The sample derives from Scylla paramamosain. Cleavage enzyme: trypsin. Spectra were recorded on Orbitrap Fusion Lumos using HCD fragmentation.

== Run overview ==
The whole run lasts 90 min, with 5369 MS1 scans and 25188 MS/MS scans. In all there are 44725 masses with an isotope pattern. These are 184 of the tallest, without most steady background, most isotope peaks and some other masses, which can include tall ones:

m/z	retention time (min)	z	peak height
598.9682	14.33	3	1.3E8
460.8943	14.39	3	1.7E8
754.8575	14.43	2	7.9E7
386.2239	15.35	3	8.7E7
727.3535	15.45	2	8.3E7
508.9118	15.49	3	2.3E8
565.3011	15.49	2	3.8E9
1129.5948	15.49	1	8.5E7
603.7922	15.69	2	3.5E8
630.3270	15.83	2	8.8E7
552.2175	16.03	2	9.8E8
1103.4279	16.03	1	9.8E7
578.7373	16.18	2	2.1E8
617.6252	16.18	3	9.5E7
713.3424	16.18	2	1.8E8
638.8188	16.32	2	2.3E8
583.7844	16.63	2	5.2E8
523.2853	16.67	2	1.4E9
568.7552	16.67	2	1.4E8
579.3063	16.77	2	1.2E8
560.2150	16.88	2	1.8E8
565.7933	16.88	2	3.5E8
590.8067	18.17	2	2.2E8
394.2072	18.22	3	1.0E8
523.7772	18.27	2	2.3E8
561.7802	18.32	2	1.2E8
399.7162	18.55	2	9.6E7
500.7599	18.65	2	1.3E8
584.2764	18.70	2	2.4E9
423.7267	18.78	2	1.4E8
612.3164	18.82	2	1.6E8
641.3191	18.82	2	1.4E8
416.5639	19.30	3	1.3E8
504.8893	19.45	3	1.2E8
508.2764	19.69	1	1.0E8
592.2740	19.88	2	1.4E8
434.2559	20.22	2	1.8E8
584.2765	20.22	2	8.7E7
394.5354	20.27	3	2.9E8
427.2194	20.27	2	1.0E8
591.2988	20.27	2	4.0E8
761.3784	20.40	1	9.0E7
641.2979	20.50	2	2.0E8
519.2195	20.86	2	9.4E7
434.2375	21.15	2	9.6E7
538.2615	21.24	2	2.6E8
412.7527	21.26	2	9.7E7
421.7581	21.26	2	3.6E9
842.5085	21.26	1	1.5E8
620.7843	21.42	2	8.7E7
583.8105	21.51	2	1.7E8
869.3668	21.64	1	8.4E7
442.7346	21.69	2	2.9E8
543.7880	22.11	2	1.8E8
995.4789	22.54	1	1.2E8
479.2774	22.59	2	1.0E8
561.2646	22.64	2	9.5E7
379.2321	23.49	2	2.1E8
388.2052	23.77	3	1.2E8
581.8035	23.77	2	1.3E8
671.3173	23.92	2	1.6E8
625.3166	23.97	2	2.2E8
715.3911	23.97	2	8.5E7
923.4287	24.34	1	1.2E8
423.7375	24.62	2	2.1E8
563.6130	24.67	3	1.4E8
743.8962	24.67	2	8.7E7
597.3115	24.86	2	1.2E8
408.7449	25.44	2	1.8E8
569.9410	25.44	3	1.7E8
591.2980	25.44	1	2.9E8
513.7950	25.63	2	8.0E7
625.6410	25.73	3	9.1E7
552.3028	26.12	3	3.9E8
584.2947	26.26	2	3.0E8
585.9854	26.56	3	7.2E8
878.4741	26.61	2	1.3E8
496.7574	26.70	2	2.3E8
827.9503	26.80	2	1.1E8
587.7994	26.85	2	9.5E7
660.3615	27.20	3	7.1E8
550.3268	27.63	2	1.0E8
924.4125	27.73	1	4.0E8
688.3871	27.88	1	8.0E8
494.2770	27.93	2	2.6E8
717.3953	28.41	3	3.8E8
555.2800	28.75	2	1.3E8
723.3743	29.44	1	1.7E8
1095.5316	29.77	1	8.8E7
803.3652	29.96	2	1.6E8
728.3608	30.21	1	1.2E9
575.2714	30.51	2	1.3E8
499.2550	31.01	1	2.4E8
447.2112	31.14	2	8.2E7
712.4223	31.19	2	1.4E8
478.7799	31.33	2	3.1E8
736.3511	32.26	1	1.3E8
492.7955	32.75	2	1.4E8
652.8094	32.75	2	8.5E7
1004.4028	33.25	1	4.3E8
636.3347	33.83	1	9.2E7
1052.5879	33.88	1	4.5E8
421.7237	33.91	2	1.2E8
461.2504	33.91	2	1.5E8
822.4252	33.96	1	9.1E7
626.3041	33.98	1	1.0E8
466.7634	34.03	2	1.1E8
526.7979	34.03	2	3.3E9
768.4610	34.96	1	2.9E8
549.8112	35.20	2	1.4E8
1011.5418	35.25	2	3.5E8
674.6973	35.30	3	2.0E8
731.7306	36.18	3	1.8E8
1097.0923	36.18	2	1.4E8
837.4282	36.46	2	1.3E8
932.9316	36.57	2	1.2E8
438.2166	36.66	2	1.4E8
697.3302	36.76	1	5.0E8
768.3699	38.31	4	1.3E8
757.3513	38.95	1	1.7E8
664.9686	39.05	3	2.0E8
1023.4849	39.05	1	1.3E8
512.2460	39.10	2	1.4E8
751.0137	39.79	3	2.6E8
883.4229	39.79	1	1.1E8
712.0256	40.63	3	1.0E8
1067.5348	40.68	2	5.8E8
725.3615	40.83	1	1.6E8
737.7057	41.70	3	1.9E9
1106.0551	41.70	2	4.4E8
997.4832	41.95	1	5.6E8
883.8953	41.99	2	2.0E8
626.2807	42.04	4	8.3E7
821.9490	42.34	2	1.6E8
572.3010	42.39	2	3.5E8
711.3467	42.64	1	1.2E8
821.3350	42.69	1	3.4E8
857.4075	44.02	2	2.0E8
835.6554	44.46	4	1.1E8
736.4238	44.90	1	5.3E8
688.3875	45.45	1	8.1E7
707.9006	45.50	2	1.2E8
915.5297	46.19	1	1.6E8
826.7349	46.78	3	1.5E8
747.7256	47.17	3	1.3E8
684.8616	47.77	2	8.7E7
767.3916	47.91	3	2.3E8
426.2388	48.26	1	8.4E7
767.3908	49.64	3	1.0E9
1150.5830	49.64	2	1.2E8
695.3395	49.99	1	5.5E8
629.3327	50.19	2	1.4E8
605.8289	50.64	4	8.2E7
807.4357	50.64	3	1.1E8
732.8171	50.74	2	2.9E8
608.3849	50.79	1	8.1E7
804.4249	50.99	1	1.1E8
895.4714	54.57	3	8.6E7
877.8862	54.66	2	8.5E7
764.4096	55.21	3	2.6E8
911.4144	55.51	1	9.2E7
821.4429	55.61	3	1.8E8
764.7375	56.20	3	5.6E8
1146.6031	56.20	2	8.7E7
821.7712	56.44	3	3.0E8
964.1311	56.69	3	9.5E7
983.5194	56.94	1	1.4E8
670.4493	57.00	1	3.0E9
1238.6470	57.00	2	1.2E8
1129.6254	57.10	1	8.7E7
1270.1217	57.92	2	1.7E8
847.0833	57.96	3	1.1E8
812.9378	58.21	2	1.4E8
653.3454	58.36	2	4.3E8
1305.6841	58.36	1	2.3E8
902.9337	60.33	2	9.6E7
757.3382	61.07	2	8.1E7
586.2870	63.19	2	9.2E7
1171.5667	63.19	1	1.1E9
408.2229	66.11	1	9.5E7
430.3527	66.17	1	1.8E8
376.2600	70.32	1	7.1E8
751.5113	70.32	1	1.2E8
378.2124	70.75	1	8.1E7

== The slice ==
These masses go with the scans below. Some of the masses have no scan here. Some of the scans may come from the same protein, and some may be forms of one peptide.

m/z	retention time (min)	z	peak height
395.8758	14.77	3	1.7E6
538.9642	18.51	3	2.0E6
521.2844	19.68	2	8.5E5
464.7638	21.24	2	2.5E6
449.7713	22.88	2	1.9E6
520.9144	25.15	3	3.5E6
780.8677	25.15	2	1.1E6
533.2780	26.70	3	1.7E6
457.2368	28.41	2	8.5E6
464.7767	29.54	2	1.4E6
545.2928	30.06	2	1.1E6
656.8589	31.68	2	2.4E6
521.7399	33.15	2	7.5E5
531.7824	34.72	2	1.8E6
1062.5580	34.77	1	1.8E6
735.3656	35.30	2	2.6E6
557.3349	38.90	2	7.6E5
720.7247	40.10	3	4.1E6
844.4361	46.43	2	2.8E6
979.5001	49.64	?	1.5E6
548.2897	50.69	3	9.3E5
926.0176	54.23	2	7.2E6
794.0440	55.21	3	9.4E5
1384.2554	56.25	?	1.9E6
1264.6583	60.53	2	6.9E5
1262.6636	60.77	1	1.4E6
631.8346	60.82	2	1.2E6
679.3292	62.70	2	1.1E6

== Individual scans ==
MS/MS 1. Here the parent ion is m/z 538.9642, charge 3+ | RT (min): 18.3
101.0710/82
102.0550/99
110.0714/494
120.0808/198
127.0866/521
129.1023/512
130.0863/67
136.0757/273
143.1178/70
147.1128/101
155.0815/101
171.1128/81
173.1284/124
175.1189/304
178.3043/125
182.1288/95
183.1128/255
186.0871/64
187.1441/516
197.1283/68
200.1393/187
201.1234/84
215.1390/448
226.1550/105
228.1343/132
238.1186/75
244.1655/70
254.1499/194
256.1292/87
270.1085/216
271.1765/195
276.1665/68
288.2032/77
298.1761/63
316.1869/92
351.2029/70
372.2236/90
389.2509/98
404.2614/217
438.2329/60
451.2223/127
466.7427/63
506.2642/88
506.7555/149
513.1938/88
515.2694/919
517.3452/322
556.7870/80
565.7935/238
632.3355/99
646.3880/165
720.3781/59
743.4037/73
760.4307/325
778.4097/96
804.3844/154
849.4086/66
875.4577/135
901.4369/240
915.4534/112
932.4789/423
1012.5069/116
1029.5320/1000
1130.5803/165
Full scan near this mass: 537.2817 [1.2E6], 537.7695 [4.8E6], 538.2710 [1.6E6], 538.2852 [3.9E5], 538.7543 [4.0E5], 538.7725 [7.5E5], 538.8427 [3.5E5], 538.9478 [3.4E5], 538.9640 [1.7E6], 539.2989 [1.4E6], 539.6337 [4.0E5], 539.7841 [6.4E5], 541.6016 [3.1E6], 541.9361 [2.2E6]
Assignment: unidentified

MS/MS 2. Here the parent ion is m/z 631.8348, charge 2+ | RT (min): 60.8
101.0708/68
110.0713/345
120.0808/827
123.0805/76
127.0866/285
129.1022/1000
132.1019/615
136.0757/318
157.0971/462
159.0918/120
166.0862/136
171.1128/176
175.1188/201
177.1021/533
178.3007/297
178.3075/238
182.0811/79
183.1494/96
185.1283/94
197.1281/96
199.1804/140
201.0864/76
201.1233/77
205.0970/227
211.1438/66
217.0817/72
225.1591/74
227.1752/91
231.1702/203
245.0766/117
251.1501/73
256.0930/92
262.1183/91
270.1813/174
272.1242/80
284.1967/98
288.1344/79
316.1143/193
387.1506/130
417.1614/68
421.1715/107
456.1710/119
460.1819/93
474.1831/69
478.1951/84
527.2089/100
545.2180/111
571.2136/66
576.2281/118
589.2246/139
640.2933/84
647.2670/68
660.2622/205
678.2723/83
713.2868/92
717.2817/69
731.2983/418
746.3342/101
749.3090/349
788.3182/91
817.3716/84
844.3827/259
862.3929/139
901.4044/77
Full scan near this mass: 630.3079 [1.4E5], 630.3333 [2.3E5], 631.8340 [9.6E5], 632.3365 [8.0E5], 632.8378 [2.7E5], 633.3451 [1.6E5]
Assignment: GFGTDEAAIIGVL
Confidence in the match: 99%
Source protein: Annexin (O3P69_015822, A0AAW0T7Q6)
Interpreted peaks: imm. F at 120.0808, y1 at 132.1019, a2 at 177.1021, b8-18 at 731.2983, b8 at 749.3090, b9-18 at 844.3827, b2 at 205.0970, b7-18 at 660.2622, y2 at 231.1702, int DEA at 316.1143, y3-18 at 270.1813, b9 at 862.3929, b6-18 at 589.2246, int DEAA at 387.1506, int FGTD at 421.1715, int IIG at 284.1967, b5-18 at 460.1819, b3 at 262.1183, b5 at 478.1951, b7 at 678.2723, int EAA at 272.1242, int TDEA at 417.1614

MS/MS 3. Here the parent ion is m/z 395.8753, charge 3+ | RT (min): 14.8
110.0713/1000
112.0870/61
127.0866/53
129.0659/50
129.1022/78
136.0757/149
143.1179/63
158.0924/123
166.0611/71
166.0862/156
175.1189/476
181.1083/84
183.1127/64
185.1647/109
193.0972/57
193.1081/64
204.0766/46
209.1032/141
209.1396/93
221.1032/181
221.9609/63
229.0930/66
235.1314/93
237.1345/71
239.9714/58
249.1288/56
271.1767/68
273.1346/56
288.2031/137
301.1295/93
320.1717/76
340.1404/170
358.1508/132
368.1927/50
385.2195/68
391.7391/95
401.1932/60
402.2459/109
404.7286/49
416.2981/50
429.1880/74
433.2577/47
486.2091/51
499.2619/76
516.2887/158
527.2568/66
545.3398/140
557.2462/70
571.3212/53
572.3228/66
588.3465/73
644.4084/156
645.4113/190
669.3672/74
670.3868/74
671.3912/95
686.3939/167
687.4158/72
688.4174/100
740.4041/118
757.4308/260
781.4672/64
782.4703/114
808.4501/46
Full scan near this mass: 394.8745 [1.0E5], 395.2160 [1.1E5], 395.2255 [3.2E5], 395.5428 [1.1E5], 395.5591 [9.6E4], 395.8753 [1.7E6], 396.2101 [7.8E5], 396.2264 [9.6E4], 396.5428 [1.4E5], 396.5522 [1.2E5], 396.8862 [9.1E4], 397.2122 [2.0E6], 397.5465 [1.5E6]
Assignment: AGYHAGINNLR
Confidence in the match: 99%
Source protein: Sxl-2 (O3P69_018040, A0A6M4APN6)
Interpreted peaks: imm. H at 110.0713, y1 at 175.1189, y7 at 757.4308, y6 at 686.3939, y4 at 516.2887, imm. Y at 136.0757, int HA at 209.1032, y2 at 288.2031, int GYH at 358.1508, y1-17 at 158.0924, y7-17 at 740.4041, y3 at 402.2459, int YH at 301.1295, int HA-28 at 181.1083, y4-17 at 499.2619, y6-17 at 669.3672, b4 at 429.1880, b6 at 557.2462, y3-17 at 385.2195, y2-17 at 271.1767, int NN at 229.0930, imm. R-17 at 112.0870, a4 at 401.1932, int YH-28 at 273.1346, b2 at 129.0659

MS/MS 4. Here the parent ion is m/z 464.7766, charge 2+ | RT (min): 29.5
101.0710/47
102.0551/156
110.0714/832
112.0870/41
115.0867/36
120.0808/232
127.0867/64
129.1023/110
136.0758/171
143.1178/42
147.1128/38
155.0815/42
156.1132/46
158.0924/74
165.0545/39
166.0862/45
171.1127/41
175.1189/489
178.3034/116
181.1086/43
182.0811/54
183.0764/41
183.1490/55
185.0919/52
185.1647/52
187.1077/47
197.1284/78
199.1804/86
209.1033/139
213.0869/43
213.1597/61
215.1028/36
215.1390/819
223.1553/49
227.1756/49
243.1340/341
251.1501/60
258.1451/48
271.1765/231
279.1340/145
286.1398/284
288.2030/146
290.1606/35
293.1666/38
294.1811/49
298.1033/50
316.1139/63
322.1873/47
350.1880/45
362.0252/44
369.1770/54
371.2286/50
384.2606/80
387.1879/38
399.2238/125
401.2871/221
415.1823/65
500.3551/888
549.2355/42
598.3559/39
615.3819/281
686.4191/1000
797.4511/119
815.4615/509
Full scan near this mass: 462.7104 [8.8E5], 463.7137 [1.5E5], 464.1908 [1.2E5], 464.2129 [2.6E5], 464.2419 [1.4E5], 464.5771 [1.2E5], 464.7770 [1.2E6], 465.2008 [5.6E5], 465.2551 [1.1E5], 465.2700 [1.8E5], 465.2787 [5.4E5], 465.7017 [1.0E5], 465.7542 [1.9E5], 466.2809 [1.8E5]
Assignment: LEADVIIR
Confidence in the match: 99%
Source protein: Basement membrane-specific heparan sulfate proteoglycan core protein (O3P69_003490, A0AAW0UMJ9)
Interpreted peaks: y6 at 686.4191, y4 at 500.3551, a2 at 215.1390, y7 at 815.4615, y1 at 175.1189, b2 at 243.1340, int ADV at 286.1398, y5 at 615.3819, y2-17 at 271.1765, y3 at 401.2871, imm. E at 102.0551, y2 at 288.2030, int ADVI at 399.2238, y7-18 at 797.4511, int II-28 at 199.1804, y3-17 at 384.2606, y1-17 at 158.0924, int EADV at 415.1823, int EAD at 316.1139, int VI at 213.1597, int VI-28 at 185.1647, int EAD-18 at 298.1033, int II at 227.1756, int DV-28 at 187.1077, imm. R-17 at 112.0870, y5-17 at 598.3559, int DV at 215.1028

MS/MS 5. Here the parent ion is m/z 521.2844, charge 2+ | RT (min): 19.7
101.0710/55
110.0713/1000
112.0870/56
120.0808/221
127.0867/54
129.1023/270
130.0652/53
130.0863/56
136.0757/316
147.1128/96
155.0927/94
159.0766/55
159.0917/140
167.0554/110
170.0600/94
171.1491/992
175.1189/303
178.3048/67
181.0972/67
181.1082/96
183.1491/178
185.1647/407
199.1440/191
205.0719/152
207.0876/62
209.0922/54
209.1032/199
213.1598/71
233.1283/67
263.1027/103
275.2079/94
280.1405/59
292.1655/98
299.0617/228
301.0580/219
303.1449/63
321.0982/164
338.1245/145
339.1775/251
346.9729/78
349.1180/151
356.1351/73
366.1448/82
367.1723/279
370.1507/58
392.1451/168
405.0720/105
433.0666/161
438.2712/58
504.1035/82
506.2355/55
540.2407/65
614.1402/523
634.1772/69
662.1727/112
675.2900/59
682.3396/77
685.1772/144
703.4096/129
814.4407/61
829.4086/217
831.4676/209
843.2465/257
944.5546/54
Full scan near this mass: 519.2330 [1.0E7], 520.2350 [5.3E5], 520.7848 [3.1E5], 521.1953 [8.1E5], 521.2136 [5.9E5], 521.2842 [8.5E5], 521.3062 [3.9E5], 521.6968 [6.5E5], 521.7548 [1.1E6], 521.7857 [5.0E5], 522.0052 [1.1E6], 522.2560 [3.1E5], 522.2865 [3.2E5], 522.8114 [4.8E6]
Assignment: LVFDEYKK
Confidence in the match: 98%
Source protein: Annexin (O3P69_015822, A0AAW0T7Q6)
Interpreted peaks: a2 at 185.1647, imm. Y at 136.0757, y1-18 at 129.1023, imm. F at 120.0808, y6 at 829.4086, y1 at 147.1128, y2 at 275.2079, y5 at 682.3396, b2 at 213.1598, y3 at 438.2712, y1-17 at 130.0863

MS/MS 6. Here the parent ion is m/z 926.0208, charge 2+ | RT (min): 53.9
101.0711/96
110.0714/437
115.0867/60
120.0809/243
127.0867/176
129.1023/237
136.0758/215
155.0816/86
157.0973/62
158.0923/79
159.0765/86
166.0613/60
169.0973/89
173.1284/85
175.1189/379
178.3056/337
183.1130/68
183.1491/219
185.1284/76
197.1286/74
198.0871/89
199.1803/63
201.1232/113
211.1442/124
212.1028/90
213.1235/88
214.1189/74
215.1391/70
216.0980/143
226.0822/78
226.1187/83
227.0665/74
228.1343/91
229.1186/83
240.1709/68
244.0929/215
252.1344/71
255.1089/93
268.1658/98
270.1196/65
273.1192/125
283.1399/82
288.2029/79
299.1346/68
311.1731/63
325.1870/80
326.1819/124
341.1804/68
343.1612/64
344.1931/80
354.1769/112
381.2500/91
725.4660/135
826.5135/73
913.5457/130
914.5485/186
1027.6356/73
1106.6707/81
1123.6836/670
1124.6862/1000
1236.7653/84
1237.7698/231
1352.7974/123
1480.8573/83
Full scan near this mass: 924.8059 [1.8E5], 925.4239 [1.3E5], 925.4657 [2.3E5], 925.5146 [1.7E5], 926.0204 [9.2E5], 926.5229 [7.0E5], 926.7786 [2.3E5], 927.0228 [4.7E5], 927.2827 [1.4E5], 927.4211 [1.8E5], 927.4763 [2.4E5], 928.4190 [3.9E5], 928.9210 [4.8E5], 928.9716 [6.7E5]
Assignment: GTGGVQDLPISTGPGLIIR
Confidence in the match: 99%
Source protein: Ig-like domain-containing protein (O3P69_017703, A0AAW0TXX7)
Interpreted peaks: y11 at 1123.6836, y1 at 175.1189, b3 at 216.0980, y7 at 725.4660, y9 at 913.5457, b4 at 273.1192, b5-18 at 354.1769, int PGL at 268.1658, imm. Q at 101.0711, b4-18 at 255.1089, int PGLI at 381.2500, int GPG at 212.1028, b3-18 at 198.0871, b2 at 159.0765, y12 at 1236.7653, int GPGL at 325.1870, y1-17 at 158.0923, y2 at 288.2029, int GGV at 214.1189, y8 at 826.5135, int VQD at 343.1612

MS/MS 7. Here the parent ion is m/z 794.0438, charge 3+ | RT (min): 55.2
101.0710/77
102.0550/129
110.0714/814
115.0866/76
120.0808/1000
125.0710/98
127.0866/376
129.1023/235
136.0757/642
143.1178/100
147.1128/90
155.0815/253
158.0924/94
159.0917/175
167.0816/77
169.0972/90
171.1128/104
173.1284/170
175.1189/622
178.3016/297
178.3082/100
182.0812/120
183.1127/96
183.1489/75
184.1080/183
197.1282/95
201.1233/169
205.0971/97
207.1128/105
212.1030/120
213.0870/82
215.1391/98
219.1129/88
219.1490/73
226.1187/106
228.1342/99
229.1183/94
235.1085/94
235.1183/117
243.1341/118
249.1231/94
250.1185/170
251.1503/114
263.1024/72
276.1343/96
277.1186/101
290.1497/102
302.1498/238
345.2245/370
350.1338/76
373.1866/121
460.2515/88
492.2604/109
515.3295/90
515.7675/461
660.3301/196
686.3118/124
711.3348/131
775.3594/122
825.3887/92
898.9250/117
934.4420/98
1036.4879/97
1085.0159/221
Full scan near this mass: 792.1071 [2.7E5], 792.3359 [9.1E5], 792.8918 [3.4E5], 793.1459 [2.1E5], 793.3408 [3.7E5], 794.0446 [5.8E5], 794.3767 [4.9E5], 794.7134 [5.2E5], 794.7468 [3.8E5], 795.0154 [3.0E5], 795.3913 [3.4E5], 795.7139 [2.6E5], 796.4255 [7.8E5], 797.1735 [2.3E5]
Assignment: NPPGFAFVEFEDVRDAEDAVR
Confidence in the match: 99%
Source protein: Splicing factor arginine/serine-rich 7 (D2DST7)
Interpreted peaks: imm. F at 120.0808, y1 at 175.1189, y9^2+ at 515.7675, y3 at 345.2245, int PGF at 302.1498, y19^2+ at 1085.0159, y6 at 660.3301, a2 at 184.1080, y12^2+ at 711.3348, imm. E at 102.0550, y7 at 775.3594, int PGFA at 373.1866, b2 at 212.1030, y15^2+ at 898.9250, y16^2+ at 934.4420, y18^2+ at 1036.4879, int GFA at 276.1343, y1-17 at 158.0924, y14^2+ at 825.3887, y4 at 460.2515

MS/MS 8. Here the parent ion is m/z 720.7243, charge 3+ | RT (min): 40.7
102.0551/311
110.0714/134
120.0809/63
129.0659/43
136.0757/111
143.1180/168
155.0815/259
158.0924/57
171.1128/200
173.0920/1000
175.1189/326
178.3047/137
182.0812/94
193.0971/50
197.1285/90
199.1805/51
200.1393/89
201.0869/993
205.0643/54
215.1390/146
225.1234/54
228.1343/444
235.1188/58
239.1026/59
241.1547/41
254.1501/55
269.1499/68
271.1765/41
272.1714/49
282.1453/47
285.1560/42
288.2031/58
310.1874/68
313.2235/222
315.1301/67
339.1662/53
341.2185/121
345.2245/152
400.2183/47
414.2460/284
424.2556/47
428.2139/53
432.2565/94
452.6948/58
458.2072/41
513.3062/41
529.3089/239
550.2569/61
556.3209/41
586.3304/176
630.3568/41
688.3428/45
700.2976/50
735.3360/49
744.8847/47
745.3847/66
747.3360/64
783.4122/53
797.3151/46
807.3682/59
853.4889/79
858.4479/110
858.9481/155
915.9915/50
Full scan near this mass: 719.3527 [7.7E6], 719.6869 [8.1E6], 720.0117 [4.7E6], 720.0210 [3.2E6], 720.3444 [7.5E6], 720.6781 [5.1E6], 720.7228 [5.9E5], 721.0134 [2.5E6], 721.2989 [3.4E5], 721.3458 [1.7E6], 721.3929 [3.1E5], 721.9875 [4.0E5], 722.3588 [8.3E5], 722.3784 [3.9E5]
Assignment: TVMIGGKAAPGYHMAKMIIK(+43.01)
Confidence in the match: 20%
Alternative assignments: GLGEDISDTSTLSVRNILLR picked at isotope +1 (10%); TVMIGGK(+43.01)AAPGYHMAKMIIK (5%); TVMIGGKAAPGYHMAK(+43.01)MIIK (5%); other (60%)
Source protein: Glycogen phosphorylase, muscle form (PYGM, P00489, Oryctolagus cuniculus), a common contaminant, if the peptide is right
Interpreted peaks for the first candidate: y1-17 at 173.0920, y16^2+ M+1 at 858.9481, imm. H at 110.0714, imm. Y at 136.0757, y16^2+ at 858.4479

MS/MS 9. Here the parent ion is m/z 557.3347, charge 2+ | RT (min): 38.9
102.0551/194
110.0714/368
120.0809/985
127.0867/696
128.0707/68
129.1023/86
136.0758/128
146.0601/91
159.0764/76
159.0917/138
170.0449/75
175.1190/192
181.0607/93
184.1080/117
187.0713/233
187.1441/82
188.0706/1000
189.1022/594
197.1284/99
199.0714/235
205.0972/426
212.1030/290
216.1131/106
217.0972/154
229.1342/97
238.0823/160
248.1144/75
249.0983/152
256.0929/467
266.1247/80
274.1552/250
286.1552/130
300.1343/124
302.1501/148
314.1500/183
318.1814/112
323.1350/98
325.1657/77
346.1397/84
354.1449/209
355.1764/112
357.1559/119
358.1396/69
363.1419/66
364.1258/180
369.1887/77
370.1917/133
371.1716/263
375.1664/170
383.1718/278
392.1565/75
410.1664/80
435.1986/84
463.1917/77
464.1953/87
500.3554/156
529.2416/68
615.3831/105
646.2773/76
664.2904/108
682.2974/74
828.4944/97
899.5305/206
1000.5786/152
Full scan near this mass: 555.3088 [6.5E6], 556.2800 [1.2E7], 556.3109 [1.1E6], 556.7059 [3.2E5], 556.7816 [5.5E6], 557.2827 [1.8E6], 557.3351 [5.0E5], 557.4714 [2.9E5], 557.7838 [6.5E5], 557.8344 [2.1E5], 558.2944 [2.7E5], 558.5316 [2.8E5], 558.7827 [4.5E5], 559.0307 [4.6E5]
Assignment: ITANVDLLVR
Confidence in the match: 90%
Source protein: Ig-like domain-containing protein (O3P69_017703, A0AAW0TXX7)
Interpreted peaks: y8 at 899.5305, y1 at 175.1190, y4 at 500.3554, y9 at 1000.5786, y5 at 615.3831, b2-18 at 197.1284, y7 at 828.4944, a2 at 187.1441

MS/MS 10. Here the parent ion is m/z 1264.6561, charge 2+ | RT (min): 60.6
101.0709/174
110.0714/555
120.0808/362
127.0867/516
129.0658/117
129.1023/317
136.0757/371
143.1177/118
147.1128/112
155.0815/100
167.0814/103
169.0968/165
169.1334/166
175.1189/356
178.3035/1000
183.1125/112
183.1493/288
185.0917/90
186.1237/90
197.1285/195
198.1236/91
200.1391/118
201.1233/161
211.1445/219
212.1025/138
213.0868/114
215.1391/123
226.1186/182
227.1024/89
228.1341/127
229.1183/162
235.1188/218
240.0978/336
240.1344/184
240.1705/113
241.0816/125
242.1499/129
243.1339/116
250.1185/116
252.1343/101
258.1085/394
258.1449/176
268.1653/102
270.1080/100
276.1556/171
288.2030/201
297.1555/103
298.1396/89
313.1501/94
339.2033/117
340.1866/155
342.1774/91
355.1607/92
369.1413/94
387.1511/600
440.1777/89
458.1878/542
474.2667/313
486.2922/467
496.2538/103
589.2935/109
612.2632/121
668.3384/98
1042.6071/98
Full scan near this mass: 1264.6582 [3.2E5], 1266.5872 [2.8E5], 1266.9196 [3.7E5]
Assignment: not identified

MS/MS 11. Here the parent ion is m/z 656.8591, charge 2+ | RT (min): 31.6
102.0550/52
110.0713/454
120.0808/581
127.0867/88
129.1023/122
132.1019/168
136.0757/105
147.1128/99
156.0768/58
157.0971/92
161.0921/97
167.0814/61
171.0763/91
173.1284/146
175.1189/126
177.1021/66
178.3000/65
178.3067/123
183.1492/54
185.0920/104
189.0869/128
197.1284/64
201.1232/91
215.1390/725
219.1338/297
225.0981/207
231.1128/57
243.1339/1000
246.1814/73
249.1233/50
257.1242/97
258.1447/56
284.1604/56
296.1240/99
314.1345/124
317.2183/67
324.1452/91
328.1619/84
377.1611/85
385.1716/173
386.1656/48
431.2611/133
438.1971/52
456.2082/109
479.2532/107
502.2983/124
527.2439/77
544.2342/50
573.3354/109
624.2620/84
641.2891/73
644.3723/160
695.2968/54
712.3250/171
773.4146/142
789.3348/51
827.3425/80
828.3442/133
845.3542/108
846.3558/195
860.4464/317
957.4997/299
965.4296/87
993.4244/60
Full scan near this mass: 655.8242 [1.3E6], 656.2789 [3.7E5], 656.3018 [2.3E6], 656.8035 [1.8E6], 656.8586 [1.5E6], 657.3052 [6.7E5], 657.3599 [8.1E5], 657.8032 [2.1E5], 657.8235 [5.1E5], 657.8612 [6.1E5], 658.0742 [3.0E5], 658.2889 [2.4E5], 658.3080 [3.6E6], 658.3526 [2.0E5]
Assignment: IELPSEAAANAVK
Confidence in the match: 99%
Source protein: Uncharacterized protein (O3P69_018738, A0AAW0SSP1)
Interpreted peaks: b2 at 243.1339, a2 at 215.1390, y9 at 860.4464, y10 at 957.4997, int PSEA at 385.1716, y7 at 644.3723, y8 at 773.4146, y4 at 431.2611, y5 at 502.2983, int PSE at 314.1345, y1-18 at 129.1023, int PSEAA at 456.2082, y6 at 573.3354, y10^2+ at 479.2532, int PSE-18 at 296.1240, y1 at 147.1128, int AAN at 257.1242, int AAAN at 328.1619, int PSEAAA at 527.2439, y2 at 246.1814, y3 at 317.2183, imm. E at 102.0550

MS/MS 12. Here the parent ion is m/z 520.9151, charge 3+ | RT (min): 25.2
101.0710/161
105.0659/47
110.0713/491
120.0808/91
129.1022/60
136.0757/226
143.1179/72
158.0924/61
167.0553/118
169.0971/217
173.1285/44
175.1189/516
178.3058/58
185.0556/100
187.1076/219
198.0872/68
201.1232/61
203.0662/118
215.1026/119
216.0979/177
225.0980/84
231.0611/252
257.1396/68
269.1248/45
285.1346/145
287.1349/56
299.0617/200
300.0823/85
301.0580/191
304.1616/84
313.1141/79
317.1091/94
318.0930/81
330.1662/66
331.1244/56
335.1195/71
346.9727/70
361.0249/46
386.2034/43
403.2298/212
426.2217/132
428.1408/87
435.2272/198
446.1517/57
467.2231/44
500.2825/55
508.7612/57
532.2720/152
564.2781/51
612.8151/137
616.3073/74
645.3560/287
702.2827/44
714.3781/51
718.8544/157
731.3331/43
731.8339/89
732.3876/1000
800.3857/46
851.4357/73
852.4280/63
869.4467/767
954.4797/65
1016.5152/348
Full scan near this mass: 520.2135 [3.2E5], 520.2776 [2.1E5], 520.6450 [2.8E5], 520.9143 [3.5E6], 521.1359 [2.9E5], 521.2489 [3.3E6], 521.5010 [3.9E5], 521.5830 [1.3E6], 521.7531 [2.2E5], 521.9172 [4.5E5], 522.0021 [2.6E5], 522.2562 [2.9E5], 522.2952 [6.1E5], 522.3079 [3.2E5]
Assignment: VDDSQFHSLEVER
Confidence in the match: 99%
Source protein: Basement membrane-specific heparan sulfate proteoglycan core protein (O3P69_003490, A0AAW0UMJ9)
Interpreted peaks: y6 at 732.3876, y7 at 869.4467, y1 at 175.1189, imm. H at 110.0713, y8 at 1016.5152, y5 at 645.3560, int DD at 231.0611, a2 at 187.1076, y3 at 403.2298, y7^2+ at 435.2272, int SQ at 216.0979, imm. Q at 101.0710, y4 at 532.2720, int FH at 285.1346, y7-18^2+ at 426.2217, b2 at 215.1026, int DS at 203.0662, int DS-18 at 185.0556, imm. F at 120.0808, int DDS-18 at 300.0823, y2 at 304.1616, int HS at 225.0980, int DDS at 318.0930, int DSQ-18 at 313.1141, y10^2+ at 616.3073, y7-18 at 851.4357, int FH-28 at 257.1396, int SQ-18 at 198.0872, int SLE at 330.1662, y7-17 at 852.4280, int SL at 201.1232, y1-17 at 158.0924, int DDSQ at 446.1517, y8^2+ at 508.7612, int DSQ at 331.1244, y2-17 at 287.1349, y9-17^2+ at 564.2781, y6-18 at 714.3781, int SL-28 at 173.1285, int HSLE at 467.2231, y12^2+ at 731.3331, y3-17 at 386.2034

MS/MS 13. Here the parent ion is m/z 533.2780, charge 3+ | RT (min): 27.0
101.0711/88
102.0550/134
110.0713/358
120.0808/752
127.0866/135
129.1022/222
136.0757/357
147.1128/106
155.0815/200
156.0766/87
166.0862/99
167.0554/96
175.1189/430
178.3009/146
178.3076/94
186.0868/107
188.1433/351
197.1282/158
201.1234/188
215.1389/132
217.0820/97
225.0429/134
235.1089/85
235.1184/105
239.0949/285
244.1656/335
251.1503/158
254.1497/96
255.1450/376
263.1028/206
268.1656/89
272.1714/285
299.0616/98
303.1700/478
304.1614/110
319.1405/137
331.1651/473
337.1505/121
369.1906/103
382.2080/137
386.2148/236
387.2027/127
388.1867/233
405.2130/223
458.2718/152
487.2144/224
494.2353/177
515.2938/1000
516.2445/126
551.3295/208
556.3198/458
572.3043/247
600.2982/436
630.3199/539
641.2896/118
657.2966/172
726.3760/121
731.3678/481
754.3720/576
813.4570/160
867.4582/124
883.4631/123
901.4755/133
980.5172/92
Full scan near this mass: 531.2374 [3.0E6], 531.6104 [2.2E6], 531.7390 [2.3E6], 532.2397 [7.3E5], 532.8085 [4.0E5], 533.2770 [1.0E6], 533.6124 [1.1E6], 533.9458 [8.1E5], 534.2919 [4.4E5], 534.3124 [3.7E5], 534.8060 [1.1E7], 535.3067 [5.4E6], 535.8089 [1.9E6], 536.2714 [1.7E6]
Assignment: KGDGEIPGLTDGSVPR
Confidence in the match: 99%
Source protein: 40S ribosomal protein S6 (O3P69_016001, A0AAW0TB52)
Interpreted peaks: y5 at 515.2938, b8 at 754.3720, y6 at 630.3199, y7 at 731.3678, b6 at 600.2982, y1 at 175.1189, y2-17 at 255.1450, y2 at 272.1714, a6 at 572.3043, b5 at 487.2144, y4 at 458.2718, imm. E at 102.0550, y9 at 901.4755, b9 at 867.4582, y9-18 at 883.4631, a8 at 726.3760, y10-18 at 980.5172, int IPG at 268.1656

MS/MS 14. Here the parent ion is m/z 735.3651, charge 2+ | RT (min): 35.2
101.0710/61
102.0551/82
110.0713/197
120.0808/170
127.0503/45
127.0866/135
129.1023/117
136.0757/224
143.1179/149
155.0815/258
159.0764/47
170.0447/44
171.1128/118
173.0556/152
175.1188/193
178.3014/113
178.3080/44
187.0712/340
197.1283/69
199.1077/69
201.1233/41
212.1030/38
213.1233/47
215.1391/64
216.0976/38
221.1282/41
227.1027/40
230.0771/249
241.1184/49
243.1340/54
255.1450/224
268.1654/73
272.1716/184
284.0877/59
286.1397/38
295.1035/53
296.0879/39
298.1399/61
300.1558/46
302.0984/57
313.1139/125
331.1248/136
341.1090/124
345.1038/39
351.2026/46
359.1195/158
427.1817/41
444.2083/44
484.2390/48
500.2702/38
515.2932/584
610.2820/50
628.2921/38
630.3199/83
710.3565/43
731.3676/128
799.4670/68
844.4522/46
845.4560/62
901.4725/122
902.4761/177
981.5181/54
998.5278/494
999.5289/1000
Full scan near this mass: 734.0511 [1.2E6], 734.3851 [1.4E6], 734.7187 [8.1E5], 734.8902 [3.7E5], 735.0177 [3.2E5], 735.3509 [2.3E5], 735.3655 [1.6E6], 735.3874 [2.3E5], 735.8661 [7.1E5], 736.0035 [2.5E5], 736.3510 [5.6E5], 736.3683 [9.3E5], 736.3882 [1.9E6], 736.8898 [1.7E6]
Compared with scan 13, this peptide measures about 128.10 Da lighter. The peaks in common include that scan's y1, y2, y5, y6, y7 and y9. Moved by the same mass: scan 13's b5 to 359.1195 (b4 here).
Assignment: GDGEIPGLTDGSVPR
Confidence in the match: 99%
Source protein: 40S ribosomal protein S6 (O3P69_016001, A0AAW0TB52)
Interpreted peaks: y5 at 515.2932, y10 at 998.5278, b3 at 230.0771, y2-17 at 255.1450, y1 at 175.1188, y2 at 272.1716, b4 at 359.1195, b2 at 173.0556, a4 at 331.1248, y7 at 731.3676, b4-18 at 341.1090, y9 at 901.4725, y6 at 630.3199, imm. E at 102.0551, int IPG at 268.1654, int DGE-18 at 284.0877, int DGE at 302.0984, int PGLTD at 484.2390, int GEI at 300.1558, y8 at 844.4522

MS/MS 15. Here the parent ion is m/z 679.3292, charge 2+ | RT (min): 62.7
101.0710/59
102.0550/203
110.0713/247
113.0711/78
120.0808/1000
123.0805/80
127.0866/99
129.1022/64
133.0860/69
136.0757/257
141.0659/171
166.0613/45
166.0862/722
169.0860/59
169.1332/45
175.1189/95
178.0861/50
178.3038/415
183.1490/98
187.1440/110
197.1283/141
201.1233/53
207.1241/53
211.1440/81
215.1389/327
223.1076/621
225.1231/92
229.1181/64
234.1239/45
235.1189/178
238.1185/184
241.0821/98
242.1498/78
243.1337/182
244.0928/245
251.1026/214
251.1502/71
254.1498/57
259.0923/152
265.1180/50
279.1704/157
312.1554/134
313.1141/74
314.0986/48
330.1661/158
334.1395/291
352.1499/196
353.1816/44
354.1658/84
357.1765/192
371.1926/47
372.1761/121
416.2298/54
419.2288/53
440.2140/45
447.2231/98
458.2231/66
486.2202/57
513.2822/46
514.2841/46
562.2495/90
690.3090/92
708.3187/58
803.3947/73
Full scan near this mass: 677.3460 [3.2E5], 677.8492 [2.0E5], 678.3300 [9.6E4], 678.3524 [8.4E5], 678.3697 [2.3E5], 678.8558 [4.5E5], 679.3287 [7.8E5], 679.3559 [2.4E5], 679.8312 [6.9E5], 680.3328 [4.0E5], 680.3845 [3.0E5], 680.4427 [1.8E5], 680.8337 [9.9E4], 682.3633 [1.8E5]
Assignment: SYTLDQLEELF
Confidence in the match: 99%
Source protein: Sxl-2 (O3P69_018040, A0A6M4APN6)
Interpreted peaks: imm. F at 120.0808, y1 at 166.0862, a2 at 223.1076, int TL at 215.1389, b3-18 at 334.1395, imm. Y at 136.0757, int DQ at 244.0928, b2 at 251.1026, imm. E at 102.0550, b3 at 352.1499, int LDQ at 357.1765, int LE at 243.1337, int TLD at 330.1661, y2 at 279.1704, int EE at 259.0923, int TL-18 at 197.1283, int TLD-18 at 312.1554, int LEE at 372.1761, int TL-28 at 187.1440, b4-18 at 447.2231, int EE-18 at 241.0821, b6-18 at 690.3090, int LE-18 at 225.1231, b5-18 at 562.2495, int LEE-18 at 354.1658, int QL at 242.1498, b7-18 at 803.3947, int TLDQ at 458.2231, int LD at 229.1181, imm. Q at 101.0710, b6 at 708.3187, int DQLE at 486.2202, int LD-28 at 201.1233, int YT at 265.1180, int QLE at 371.1926, int QLE-18 at 353.1816

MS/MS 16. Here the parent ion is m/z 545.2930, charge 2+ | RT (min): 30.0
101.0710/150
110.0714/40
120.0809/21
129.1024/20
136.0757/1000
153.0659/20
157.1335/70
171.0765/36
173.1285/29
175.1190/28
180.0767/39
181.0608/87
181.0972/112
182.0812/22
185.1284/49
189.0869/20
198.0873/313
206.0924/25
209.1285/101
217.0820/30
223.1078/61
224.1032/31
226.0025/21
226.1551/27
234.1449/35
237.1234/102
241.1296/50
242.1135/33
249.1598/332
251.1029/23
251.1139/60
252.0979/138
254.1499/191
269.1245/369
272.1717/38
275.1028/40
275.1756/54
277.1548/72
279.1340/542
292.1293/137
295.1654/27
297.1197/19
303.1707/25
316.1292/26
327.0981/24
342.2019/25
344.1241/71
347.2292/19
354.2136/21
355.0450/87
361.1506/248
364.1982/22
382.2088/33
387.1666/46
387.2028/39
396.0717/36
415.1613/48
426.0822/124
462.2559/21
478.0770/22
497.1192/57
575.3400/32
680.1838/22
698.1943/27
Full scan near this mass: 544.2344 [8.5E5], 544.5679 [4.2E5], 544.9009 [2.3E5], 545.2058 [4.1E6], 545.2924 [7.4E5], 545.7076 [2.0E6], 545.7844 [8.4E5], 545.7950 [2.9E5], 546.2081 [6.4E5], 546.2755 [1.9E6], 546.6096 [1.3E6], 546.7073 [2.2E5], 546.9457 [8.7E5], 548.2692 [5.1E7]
Assignment: TDNAILDISK
Confidence in the match: 90%
Source protein: Basement membrane-specific heparan sulfate proteoglycan core protein (O3P69_003490, A0AAW0UMJ9)
Interpreted peaks: y2 at 234.1449, y5 at 575.3400, b2 at 217.0820, y4 at 462.2559, a2 at 189.0869, y1-18 at 129.1024, y3 at 347.2292

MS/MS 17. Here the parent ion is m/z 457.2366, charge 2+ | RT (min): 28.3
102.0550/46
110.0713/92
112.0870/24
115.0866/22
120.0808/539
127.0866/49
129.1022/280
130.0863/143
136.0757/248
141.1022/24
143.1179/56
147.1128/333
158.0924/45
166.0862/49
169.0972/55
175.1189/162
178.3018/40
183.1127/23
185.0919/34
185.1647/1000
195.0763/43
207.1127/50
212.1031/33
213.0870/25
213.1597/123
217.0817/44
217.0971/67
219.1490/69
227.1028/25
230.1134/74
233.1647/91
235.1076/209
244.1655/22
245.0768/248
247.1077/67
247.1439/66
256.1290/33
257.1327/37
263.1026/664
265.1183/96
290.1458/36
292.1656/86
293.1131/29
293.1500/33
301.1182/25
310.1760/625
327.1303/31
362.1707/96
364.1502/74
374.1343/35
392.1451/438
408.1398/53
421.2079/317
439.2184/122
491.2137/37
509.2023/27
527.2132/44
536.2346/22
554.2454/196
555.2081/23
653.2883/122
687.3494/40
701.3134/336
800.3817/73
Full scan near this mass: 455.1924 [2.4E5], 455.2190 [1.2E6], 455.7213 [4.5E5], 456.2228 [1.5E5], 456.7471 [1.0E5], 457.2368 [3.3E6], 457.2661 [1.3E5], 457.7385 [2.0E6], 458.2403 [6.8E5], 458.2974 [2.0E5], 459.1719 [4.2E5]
Against scan 5, the neutral mass is about 128.10 Da lighter. Shared peaks include that scan's b2 and y1. Shifted by that mass: that scan's y3 to 310.1760 (y2 here), y5 to 554.2454 (y4 here), y6 to 701.3134 (y5 here).
Assignment: LVFDEYK
Confidence in the match: 99%
Source protein: Annexin (O3P69_015822, A0AAW0T7Q6)
Interpreted peaks: a2 at 185.1647, int FD at 263.1026, y2 at 310.1760, imm. F at 120.0808, int FDE at 392.1451, y5 at 701.3134, y1 at 147.1128, y3-18 at 421.2079, y1-18 at 129.1022, int DE at 245.0768, imm. Y at 136.0757, int FD-28 at 235.1076, y4 at 554.2454, y1-17 at 130.0863, b2 at 213.1597, y3 at 439.2184, int EY-28 at 265.1183, int VFD at 362.1707, y2-18 at 292.1656, y6 at 800.3817, int VF-28 at 219.1490, int VF at 247.1439, int DEY at 408.1398, imm. E at 102.0550, int DE-28 at 217.0817, int VFDE at 491.2137, int FDE-18 at 374.1343, y2-17 at 293.1500, int EY at 293.1131, int FDEY at 555.2081, y4-18 at 536.2346

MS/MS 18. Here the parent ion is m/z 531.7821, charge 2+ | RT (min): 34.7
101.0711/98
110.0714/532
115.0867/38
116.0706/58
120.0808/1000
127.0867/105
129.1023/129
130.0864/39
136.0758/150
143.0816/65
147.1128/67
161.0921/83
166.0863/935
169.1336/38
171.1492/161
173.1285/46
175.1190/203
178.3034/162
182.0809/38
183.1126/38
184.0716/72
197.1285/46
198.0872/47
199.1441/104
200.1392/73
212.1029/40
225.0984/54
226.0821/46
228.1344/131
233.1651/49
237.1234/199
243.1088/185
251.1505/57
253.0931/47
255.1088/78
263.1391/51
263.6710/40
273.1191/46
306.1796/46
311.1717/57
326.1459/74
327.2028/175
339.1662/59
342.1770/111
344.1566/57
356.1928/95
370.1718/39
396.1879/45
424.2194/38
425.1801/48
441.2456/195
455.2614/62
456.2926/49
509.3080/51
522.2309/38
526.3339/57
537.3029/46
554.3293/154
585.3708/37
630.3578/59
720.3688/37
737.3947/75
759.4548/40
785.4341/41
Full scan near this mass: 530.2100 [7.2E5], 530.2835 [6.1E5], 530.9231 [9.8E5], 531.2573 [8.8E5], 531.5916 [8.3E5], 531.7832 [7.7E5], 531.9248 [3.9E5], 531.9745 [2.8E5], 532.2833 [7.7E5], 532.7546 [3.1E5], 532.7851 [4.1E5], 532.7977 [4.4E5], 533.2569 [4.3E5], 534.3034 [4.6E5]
Assignment: VVQNIGGSAAF
Confidence in the match: 99%
Source protein: Basement membrane-specific heparan sulfate proteoglycan core protein (O3P69_003490, A0AAW0UMJ9)
Interpreted peaks: imm. F at 120.0808, y1 at 166.0863, y2 at 237.1234, b4 at 441.2456, int QN at 243.1088, b3 at 327.2028, a2 at 171.1492, b5 at 554.3293, int VQ at 228.1344, int VQN at 342.1770, b2 at 199.1441, imm. Q at 101.0711, int QNI at 356.1928, b8-18 at 737.3947, int VQ-28 at 200.1392, int AA at 143.0816, int VQNI at 455.2614, a5 at 526.3339, b5-17 at 537.3029, int GGSA at 273.1191, int AA-28 at 115.0867, b4-17 at 424.2194

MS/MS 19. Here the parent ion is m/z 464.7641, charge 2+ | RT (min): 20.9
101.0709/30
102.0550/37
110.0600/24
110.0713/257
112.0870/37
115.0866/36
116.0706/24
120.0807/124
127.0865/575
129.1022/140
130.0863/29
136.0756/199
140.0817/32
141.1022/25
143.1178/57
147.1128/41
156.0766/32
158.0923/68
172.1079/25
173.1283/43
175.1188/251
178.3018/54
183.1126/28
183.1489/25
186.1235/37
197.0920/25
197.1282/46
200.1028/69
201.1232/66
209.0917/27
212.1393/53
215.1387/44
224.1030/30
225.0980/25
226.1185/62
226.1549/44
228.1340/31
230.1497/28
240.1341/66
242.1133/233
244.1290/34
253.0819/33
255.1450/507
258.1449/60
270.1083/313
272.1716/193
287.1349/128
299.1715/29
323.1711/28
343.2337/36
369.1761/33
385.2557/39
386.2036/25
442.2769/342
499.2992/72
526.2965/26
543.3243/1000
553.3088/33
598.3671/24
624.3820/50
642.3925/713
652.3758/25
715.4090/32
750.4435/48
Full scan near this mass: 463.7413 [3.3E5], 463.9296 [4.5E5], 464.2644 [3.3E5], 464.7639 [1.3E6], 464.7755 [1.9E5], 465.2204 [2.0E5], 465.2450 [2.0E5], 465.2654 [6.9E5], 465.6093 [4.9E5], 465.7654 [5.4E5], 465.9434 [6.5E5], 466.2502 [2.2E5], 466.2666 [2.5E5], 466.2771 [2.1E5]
Assignment: DK(+43.01)VTGLPR
Confidence in the match: 80%
Alternative assignments: (+43.01)-DKVTGLPR (5%)
Source protein: Sxl-2 (O3P69_018040, A0A6M4APN6)
Interpreted peaks for the first candidate: y5 at 543.3243, y6 at 642.3925, y2-17 at 255.1450, y4 at 442.2769, b2-17 at 270.1083, y1 at 175.1188, y2 at 272.1716, b2 at 287.1349, y1-17 at 158.0923, int VT at 201.1232, int VTG-18 at 240.1341, int VTG at 258.1449, y6-18 at 624.3820, int VT-28 at 173.1283, y3 at 385.2557, imm. R-17 at 112.0870, b4^2+ at 244.1290, b3-17 at 369.1761, int VT-18 at 183.1126, y5-17 at 526.2965, b3 at 386.2036

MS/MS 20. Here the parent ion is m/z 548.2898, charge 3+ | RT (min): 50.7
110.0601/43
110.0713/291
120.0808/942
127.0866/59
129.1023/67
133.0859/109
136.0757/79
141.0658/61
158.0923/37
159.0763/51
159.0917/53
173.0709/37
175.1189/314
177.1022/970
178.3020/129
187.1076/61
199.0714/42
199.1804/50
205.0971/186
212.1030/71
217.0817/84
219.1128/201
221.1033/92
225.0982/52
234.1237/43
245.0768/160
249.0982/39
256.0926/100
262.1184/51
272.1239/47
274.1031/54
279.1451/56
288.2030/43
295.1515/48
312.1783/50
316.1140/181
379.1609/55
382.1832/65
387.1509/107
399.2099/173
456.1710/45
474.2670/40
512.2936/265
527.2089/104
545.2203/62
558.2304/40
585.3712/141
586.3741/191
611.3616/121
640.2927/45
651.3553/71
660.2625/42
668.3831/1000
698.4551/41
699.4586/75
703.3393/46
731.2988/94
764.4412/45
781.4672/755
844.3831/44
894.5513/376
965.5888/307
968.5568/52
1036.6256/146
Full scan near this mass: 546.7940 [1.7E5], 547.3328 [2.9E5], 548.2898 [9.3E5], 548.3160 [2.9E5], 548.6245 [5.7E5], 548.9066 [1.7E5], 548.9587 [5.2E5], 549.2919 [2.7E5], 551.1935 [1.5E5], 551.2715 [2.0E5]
Compared with scan 2, this peptide measures about 380.19 Da heavier. The peaks in common include that scan's b2 and b3. Moved by the same mass: scan 2's y1 to 512.2936 (y4 here), y2 to 611.3616 (y5 here).
Assignment: GFGTDEAAIIGVLSHR
Confidence in the match: 99%
Source protein: Annexin (O3P69_015822, A0AAW0T7Q6)
Interpreted peaks: y6 at 668.3831, a2 at 177.1022, imm. F at 120.0808, y7 at 781.4672, y8 at 894.5513, y1 at 175.1189, y9 at 965.5888, imm. H at 110.0713, y4 at 512.2936, b2 at 205.0971, int DEA at 316.1140, y3 at 399.2099, int DE at 245.0768, y10 at 1036.6256, y5 at 611.3616, int DEAA at 387.1509, int GTD-18 at 256.0926, b8-18 at 731.2988, int TD at 217.0817, y6-17 at 651.3553, y3-17 at 382.1832, int GT-18 at 141.0658, int GTD at 274.1031, int SH at 225.0982, b3 at 262.1184, int GT at 159.0763, y2 at 312.1783, y2-17 at 295.1515, int EAA at 272.1239, y7-17 at 764.4412, b9-18 at 844.3831, a3 at 234.1237, b7-18 at 660.2625, int TD-18 at 199.0714, y1-17 at 158.0923

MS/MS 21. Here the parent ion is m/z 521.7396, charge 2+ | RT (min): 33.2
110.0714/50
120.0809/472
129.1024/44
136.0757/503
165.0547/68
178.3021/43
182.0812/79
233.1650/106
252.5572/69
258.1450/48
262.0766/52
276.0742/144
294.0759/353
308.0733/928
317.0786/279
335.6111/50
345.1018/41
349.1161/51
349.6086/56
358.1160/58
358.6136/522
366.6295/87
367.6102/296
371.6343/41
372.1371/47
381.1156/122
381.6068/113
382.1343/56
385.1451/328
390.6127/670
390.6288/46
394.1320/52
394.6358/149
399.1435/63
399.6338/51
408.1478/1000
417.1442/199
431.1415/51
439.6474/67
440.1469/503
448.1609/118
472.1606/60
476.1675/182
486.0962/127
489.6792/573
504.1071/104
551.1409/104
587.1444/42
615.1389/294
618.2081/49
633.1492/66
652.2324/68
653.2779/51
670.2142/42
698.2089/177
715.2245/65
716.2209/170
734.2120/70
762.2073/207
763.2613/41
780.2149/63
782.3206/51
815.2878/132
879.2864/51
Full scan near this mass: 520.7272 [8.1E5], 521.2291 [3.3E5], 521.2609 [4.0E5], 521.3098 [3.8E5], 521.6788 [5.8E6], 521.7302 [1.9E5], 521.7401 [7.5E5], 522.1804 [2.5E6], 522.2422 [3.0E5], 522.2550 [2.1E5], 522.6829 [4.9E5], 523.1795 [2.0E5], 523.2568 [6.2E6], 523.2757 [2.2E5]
Assignment: LFEFDDEK
Confidence in the match: 90%
Source protein: 40S ribosomal protein S6 (O3P69_016001, A0AAW0TB52)
Interpreted peaks: imm. F at 120.0809, a2 at 233.1650, y5 at 653.2779, y6 at 782.3206, y2-18 at 258.1450, y1-18 at 129.1024

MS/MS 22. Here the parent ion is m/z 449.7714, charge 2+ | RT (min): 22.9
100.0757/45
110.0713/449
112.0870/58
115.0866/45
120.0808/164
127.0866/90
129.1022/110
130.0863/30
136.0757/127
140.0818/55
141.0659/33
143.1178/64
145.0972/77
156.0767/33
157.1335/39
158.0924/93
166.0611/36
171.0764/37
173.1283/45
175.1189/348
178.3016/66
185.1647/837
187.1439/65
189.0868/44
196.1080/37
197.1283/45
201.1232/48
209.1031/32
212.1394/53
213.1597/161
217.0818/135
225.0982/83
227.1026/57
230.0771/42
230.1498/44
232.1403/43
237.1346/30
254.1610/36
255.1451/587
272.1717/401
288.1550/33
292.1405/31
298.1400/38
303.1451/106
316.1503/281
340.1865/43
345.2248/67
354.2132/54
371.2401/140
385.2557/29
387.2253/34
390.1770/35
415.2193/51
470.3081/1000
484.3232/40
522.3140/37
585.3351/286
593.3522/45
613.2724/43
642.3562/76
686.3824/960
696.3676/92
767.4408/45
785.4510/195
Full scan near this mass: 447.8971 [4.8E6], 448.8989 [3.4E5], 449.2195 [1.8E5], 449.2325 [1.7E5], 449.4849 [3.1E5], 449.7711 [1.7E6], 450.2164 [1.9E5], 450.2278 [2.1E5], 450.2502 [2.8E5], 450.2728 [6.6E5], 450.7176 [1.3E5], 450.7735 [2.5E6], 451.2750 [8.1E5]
Assignment: IVTDVVPR
Confidence in the match: 99%
Source protein: Basement membrane-specific heparan sulfate proteoglycan core protein (O3P69_003490, A0AAW0UMJ9)
Interpreted peaks: y4 at 470.3081, y6 at 686.3824, a2 at 185.1647, y2-17 at 255.1451, y2 at 272.1717, y1 at 175.1189, y5 at 585.3351, int VTD at 316.1503, y7 at 785.4510, b2 at 213.1597, y3 at 371.2401, int TD at 217.0818, y1-17 at 158.0924, imm. R-17 at 112.0870, y3-17 at 354.2132, int VTDV at 415.2193, int VT at 201.1232, int VP at 197.1283, int VT-28 at 173.1283, y7-18 at 767.4408, int TD-28 at 189.0868, int VTD-18 at 298.1400, y2-18 at 254.1610

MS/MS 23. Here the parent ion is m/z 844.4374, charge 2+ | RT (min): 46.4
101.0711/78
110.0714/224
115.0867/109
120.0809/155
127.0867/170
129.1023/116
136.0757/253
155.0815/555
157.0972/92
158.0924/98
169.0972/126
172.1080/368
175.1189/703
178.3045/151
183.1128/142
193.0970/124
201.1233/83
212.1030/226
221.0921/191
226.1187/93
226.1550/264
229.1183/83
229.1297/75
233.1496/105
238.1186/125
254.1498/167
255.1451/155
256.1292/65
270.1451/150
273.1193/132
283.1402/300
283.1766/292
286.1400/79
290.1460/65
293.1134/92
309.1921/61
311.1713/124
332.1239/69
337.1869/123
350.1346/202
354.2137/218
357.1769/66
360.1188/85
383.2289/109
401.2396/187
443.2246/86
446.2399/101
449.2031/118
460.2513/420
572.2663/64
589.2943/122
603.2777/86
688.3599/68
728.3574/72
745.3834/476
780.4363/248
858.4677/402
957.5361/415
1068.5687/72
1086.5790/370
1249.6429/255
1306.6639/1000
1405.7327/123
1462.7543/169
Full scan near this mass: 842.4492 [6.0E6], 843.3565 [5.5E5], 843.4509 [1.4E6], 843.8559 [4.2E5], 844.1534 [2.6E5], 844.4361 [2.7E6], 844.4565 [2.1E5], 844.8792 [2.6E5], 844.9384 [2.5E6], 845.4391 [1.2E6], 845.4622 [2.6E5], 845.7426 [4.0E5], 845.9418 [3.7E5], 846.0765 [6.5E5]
Assignment: AGPGVGYEVIGVEGLDR
Confidence in the match: 99%
Source protein: Uncharacterized protein (O3P69_016774, A0AAW0SZG3)
Interpreted peaks: y12 at 1306.6639, y1 at 175.1189, int GP at 155.0815, y7 at 745.3834, y4 at 460.2513, y9 at 957.5361, y8 at 858.4677, y10 at 1086.5790, b4 at 283.1402, y11 at 1249.6429, imm. Y at 136.0757, int GPG at 212.1030, int GYE at 350.1346, int GY at 221.0921, int GP-28 at 127.0867, y14 at 1462.7543, int PGV at 254.1498, a4 at 255.1451, y2-17 at 273.1193, int GPGV at 311.1713, int GY-28 at 193.0970, y13 at 1405.7327, y5 at 589.2943, int VGYE at 449.2031, int GV-28 at 129.1023, y1-17 at 158.0924, b3 at 226.1187, int GV at 157.0972, int YE at 293.1134, y4-17 at 443.2246, int PGVGYE at 603.2777, int EV-28 at 201.1233, int EV at 229.1183, int GVE at 286.1400, a2 at 101.0711, y10-18 at 1068.5687, y7-17 at 728.3574, int GYE-18 at 332.1239, y6 at 688.3599, y2 at 290.1460, y5-17 at 572.2663

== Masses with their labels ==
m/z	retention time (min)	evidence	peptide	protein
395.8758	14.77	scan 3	AGYHAGINNLR	Sxl-2 (A0A6M4APN6)
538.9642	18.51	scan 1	unassigned	-
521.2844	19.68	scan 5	LVFDEYKK	Annexin (A0AAW0T7Q6)
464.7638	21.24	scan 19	DK(+43.01)VTGLPR (site uncertain)	Sxl-2 (A0A6M4APN6)
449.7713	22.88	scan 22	IVTDVVPR	Basement membrane-specific heparan sulfate proteoglycan core protein (A0AAW0UMJ9)
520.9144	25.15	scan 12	VDDSQFHSLEVER	Basement membrane-specific heparan sulfate proteoglycan core protein (A0AAW0UMJ9)
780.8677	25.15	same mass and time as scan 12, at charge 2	VDDSQFHSLEVER	Basement membrane-specific heparan sulfate proteoglycan core protein (A0AAW0UMJ9)
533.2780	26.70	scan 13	KGDGEIPGLTDGSVPR	40S ribosomal protein S6 (A0AAW0TB52)
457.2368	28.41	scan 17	LVFDEYK	Annexin (A0AAW0T7Q6)
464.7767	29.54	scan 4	LEADVIIR	Basement membrane-specific heparan sulfate proteoglycan core protein (A0AAW0UMJ9)
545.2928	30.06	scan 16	TDNAILDISK	Basement membrane-specific heparan sulfate proteoglycan core protein (A0AAW0UMJ9)
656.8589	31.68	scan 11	IELPSEAAANAVK	Uncharacterized protein (A0AAW0SSP1)
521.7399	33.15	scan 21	LFEFDDEK	40S ribosomal protein S6 (A0AAW0TB52)
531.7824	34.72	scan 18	VVQNIGGSAAF	Basement membrane-specific heparan sulfate proteoglycan core protein (A0AAW0UMJ9)
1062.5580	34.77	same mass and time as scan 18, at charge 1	VVQNIGGSAAF	Basement membrane-specific heparan sulfate proteoglycan core protein (A0AAW0UMJ9)
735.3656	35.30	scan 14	GDGEIPGLTDGSVPR	40S ribosomal protein S6 (A0AAW0TB52)
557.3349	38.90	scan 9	ITANVDLLVR	Ig-like domain-containing protein (A0AAW0TXX7)
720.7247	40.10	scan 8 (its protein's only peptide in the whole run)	TVMIGGKAAPGYHMAKMIIK(+43.01) (only a guess)	PYGM of Oryctolagus cuniculus, a contaminant, if the peptide is right (rests on one peptide)
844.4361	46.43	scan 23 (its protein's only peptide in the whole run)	AGPGVGYEVIGVEGLDR	Uncharacterized protein (A0AAW0SZG3) (rests on one peptide)
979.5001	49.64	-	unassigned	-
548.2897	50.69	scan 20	GFGTDEAAIIGVLSHR	Annexin (A0AAW0T7Q6)
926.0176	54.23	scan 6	GTGGVQDLPISTGPGLIIR	Ig-like domain-containing protein (A0AAW0TXX7)
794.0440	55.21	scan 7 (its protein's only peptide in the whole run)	NPPGFAFVEFEDVRDAEDAVR	Splicing factor arginine/serine-rich 7 (D2DST7) (rests on one peptide)
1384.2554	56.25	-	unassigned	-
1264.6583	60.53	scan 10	unassigned	-
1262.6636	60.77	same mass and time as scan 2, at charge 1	GFGTDEAAIIGVL	Annexin (A0AAW0T7Q6)
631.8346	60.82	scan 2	GFGTDEAAIIGVL	Annexin (A0AAW0T7Q6)
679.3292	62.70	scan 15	SYTLDQLEELF	Sxl-2 (A0A6M4APN6)

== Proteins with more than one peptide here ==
- Scans 2, 5, 17 and 20: 4 peptides of Annexin (O3P69_015822, A0AAW0T7Q6). These scans cover residues 258-273 and 448-455 of its 558 residues.
- Scans 3, 15 and 19: 3 peptides of Sxl-2 (O3P69_018040, A0A6M4APN6). These scans cover residues 115-125, 139-146 and 195-205 of its 322 residues.
- Scans 4, 12, 16, 18 and 22: 5 peptides of Basement membrane-specific heparan sulfate proteoglycan core protein (O3P69_003490, A0AAW0UMJ9). These scans cover residues 837-844, 1995-2004, 2031-2038, 2536-2546 and 2627-2639 of its 2735 residues.
- Scans 6 and 9: 2 peptides of Ig-like domain-containing protein (O3P69_017703, A0AAW0TXX7). These scans cover residues 56-74 and 116-125 of its 358 residues.
- Scans 13, 14 and 21: 3 peptides of 40S ribosomal protein S6 (O3P69_016001, A0AAW0TB52). These scans cover residues 49-56 and 150-165 of its 280 residues.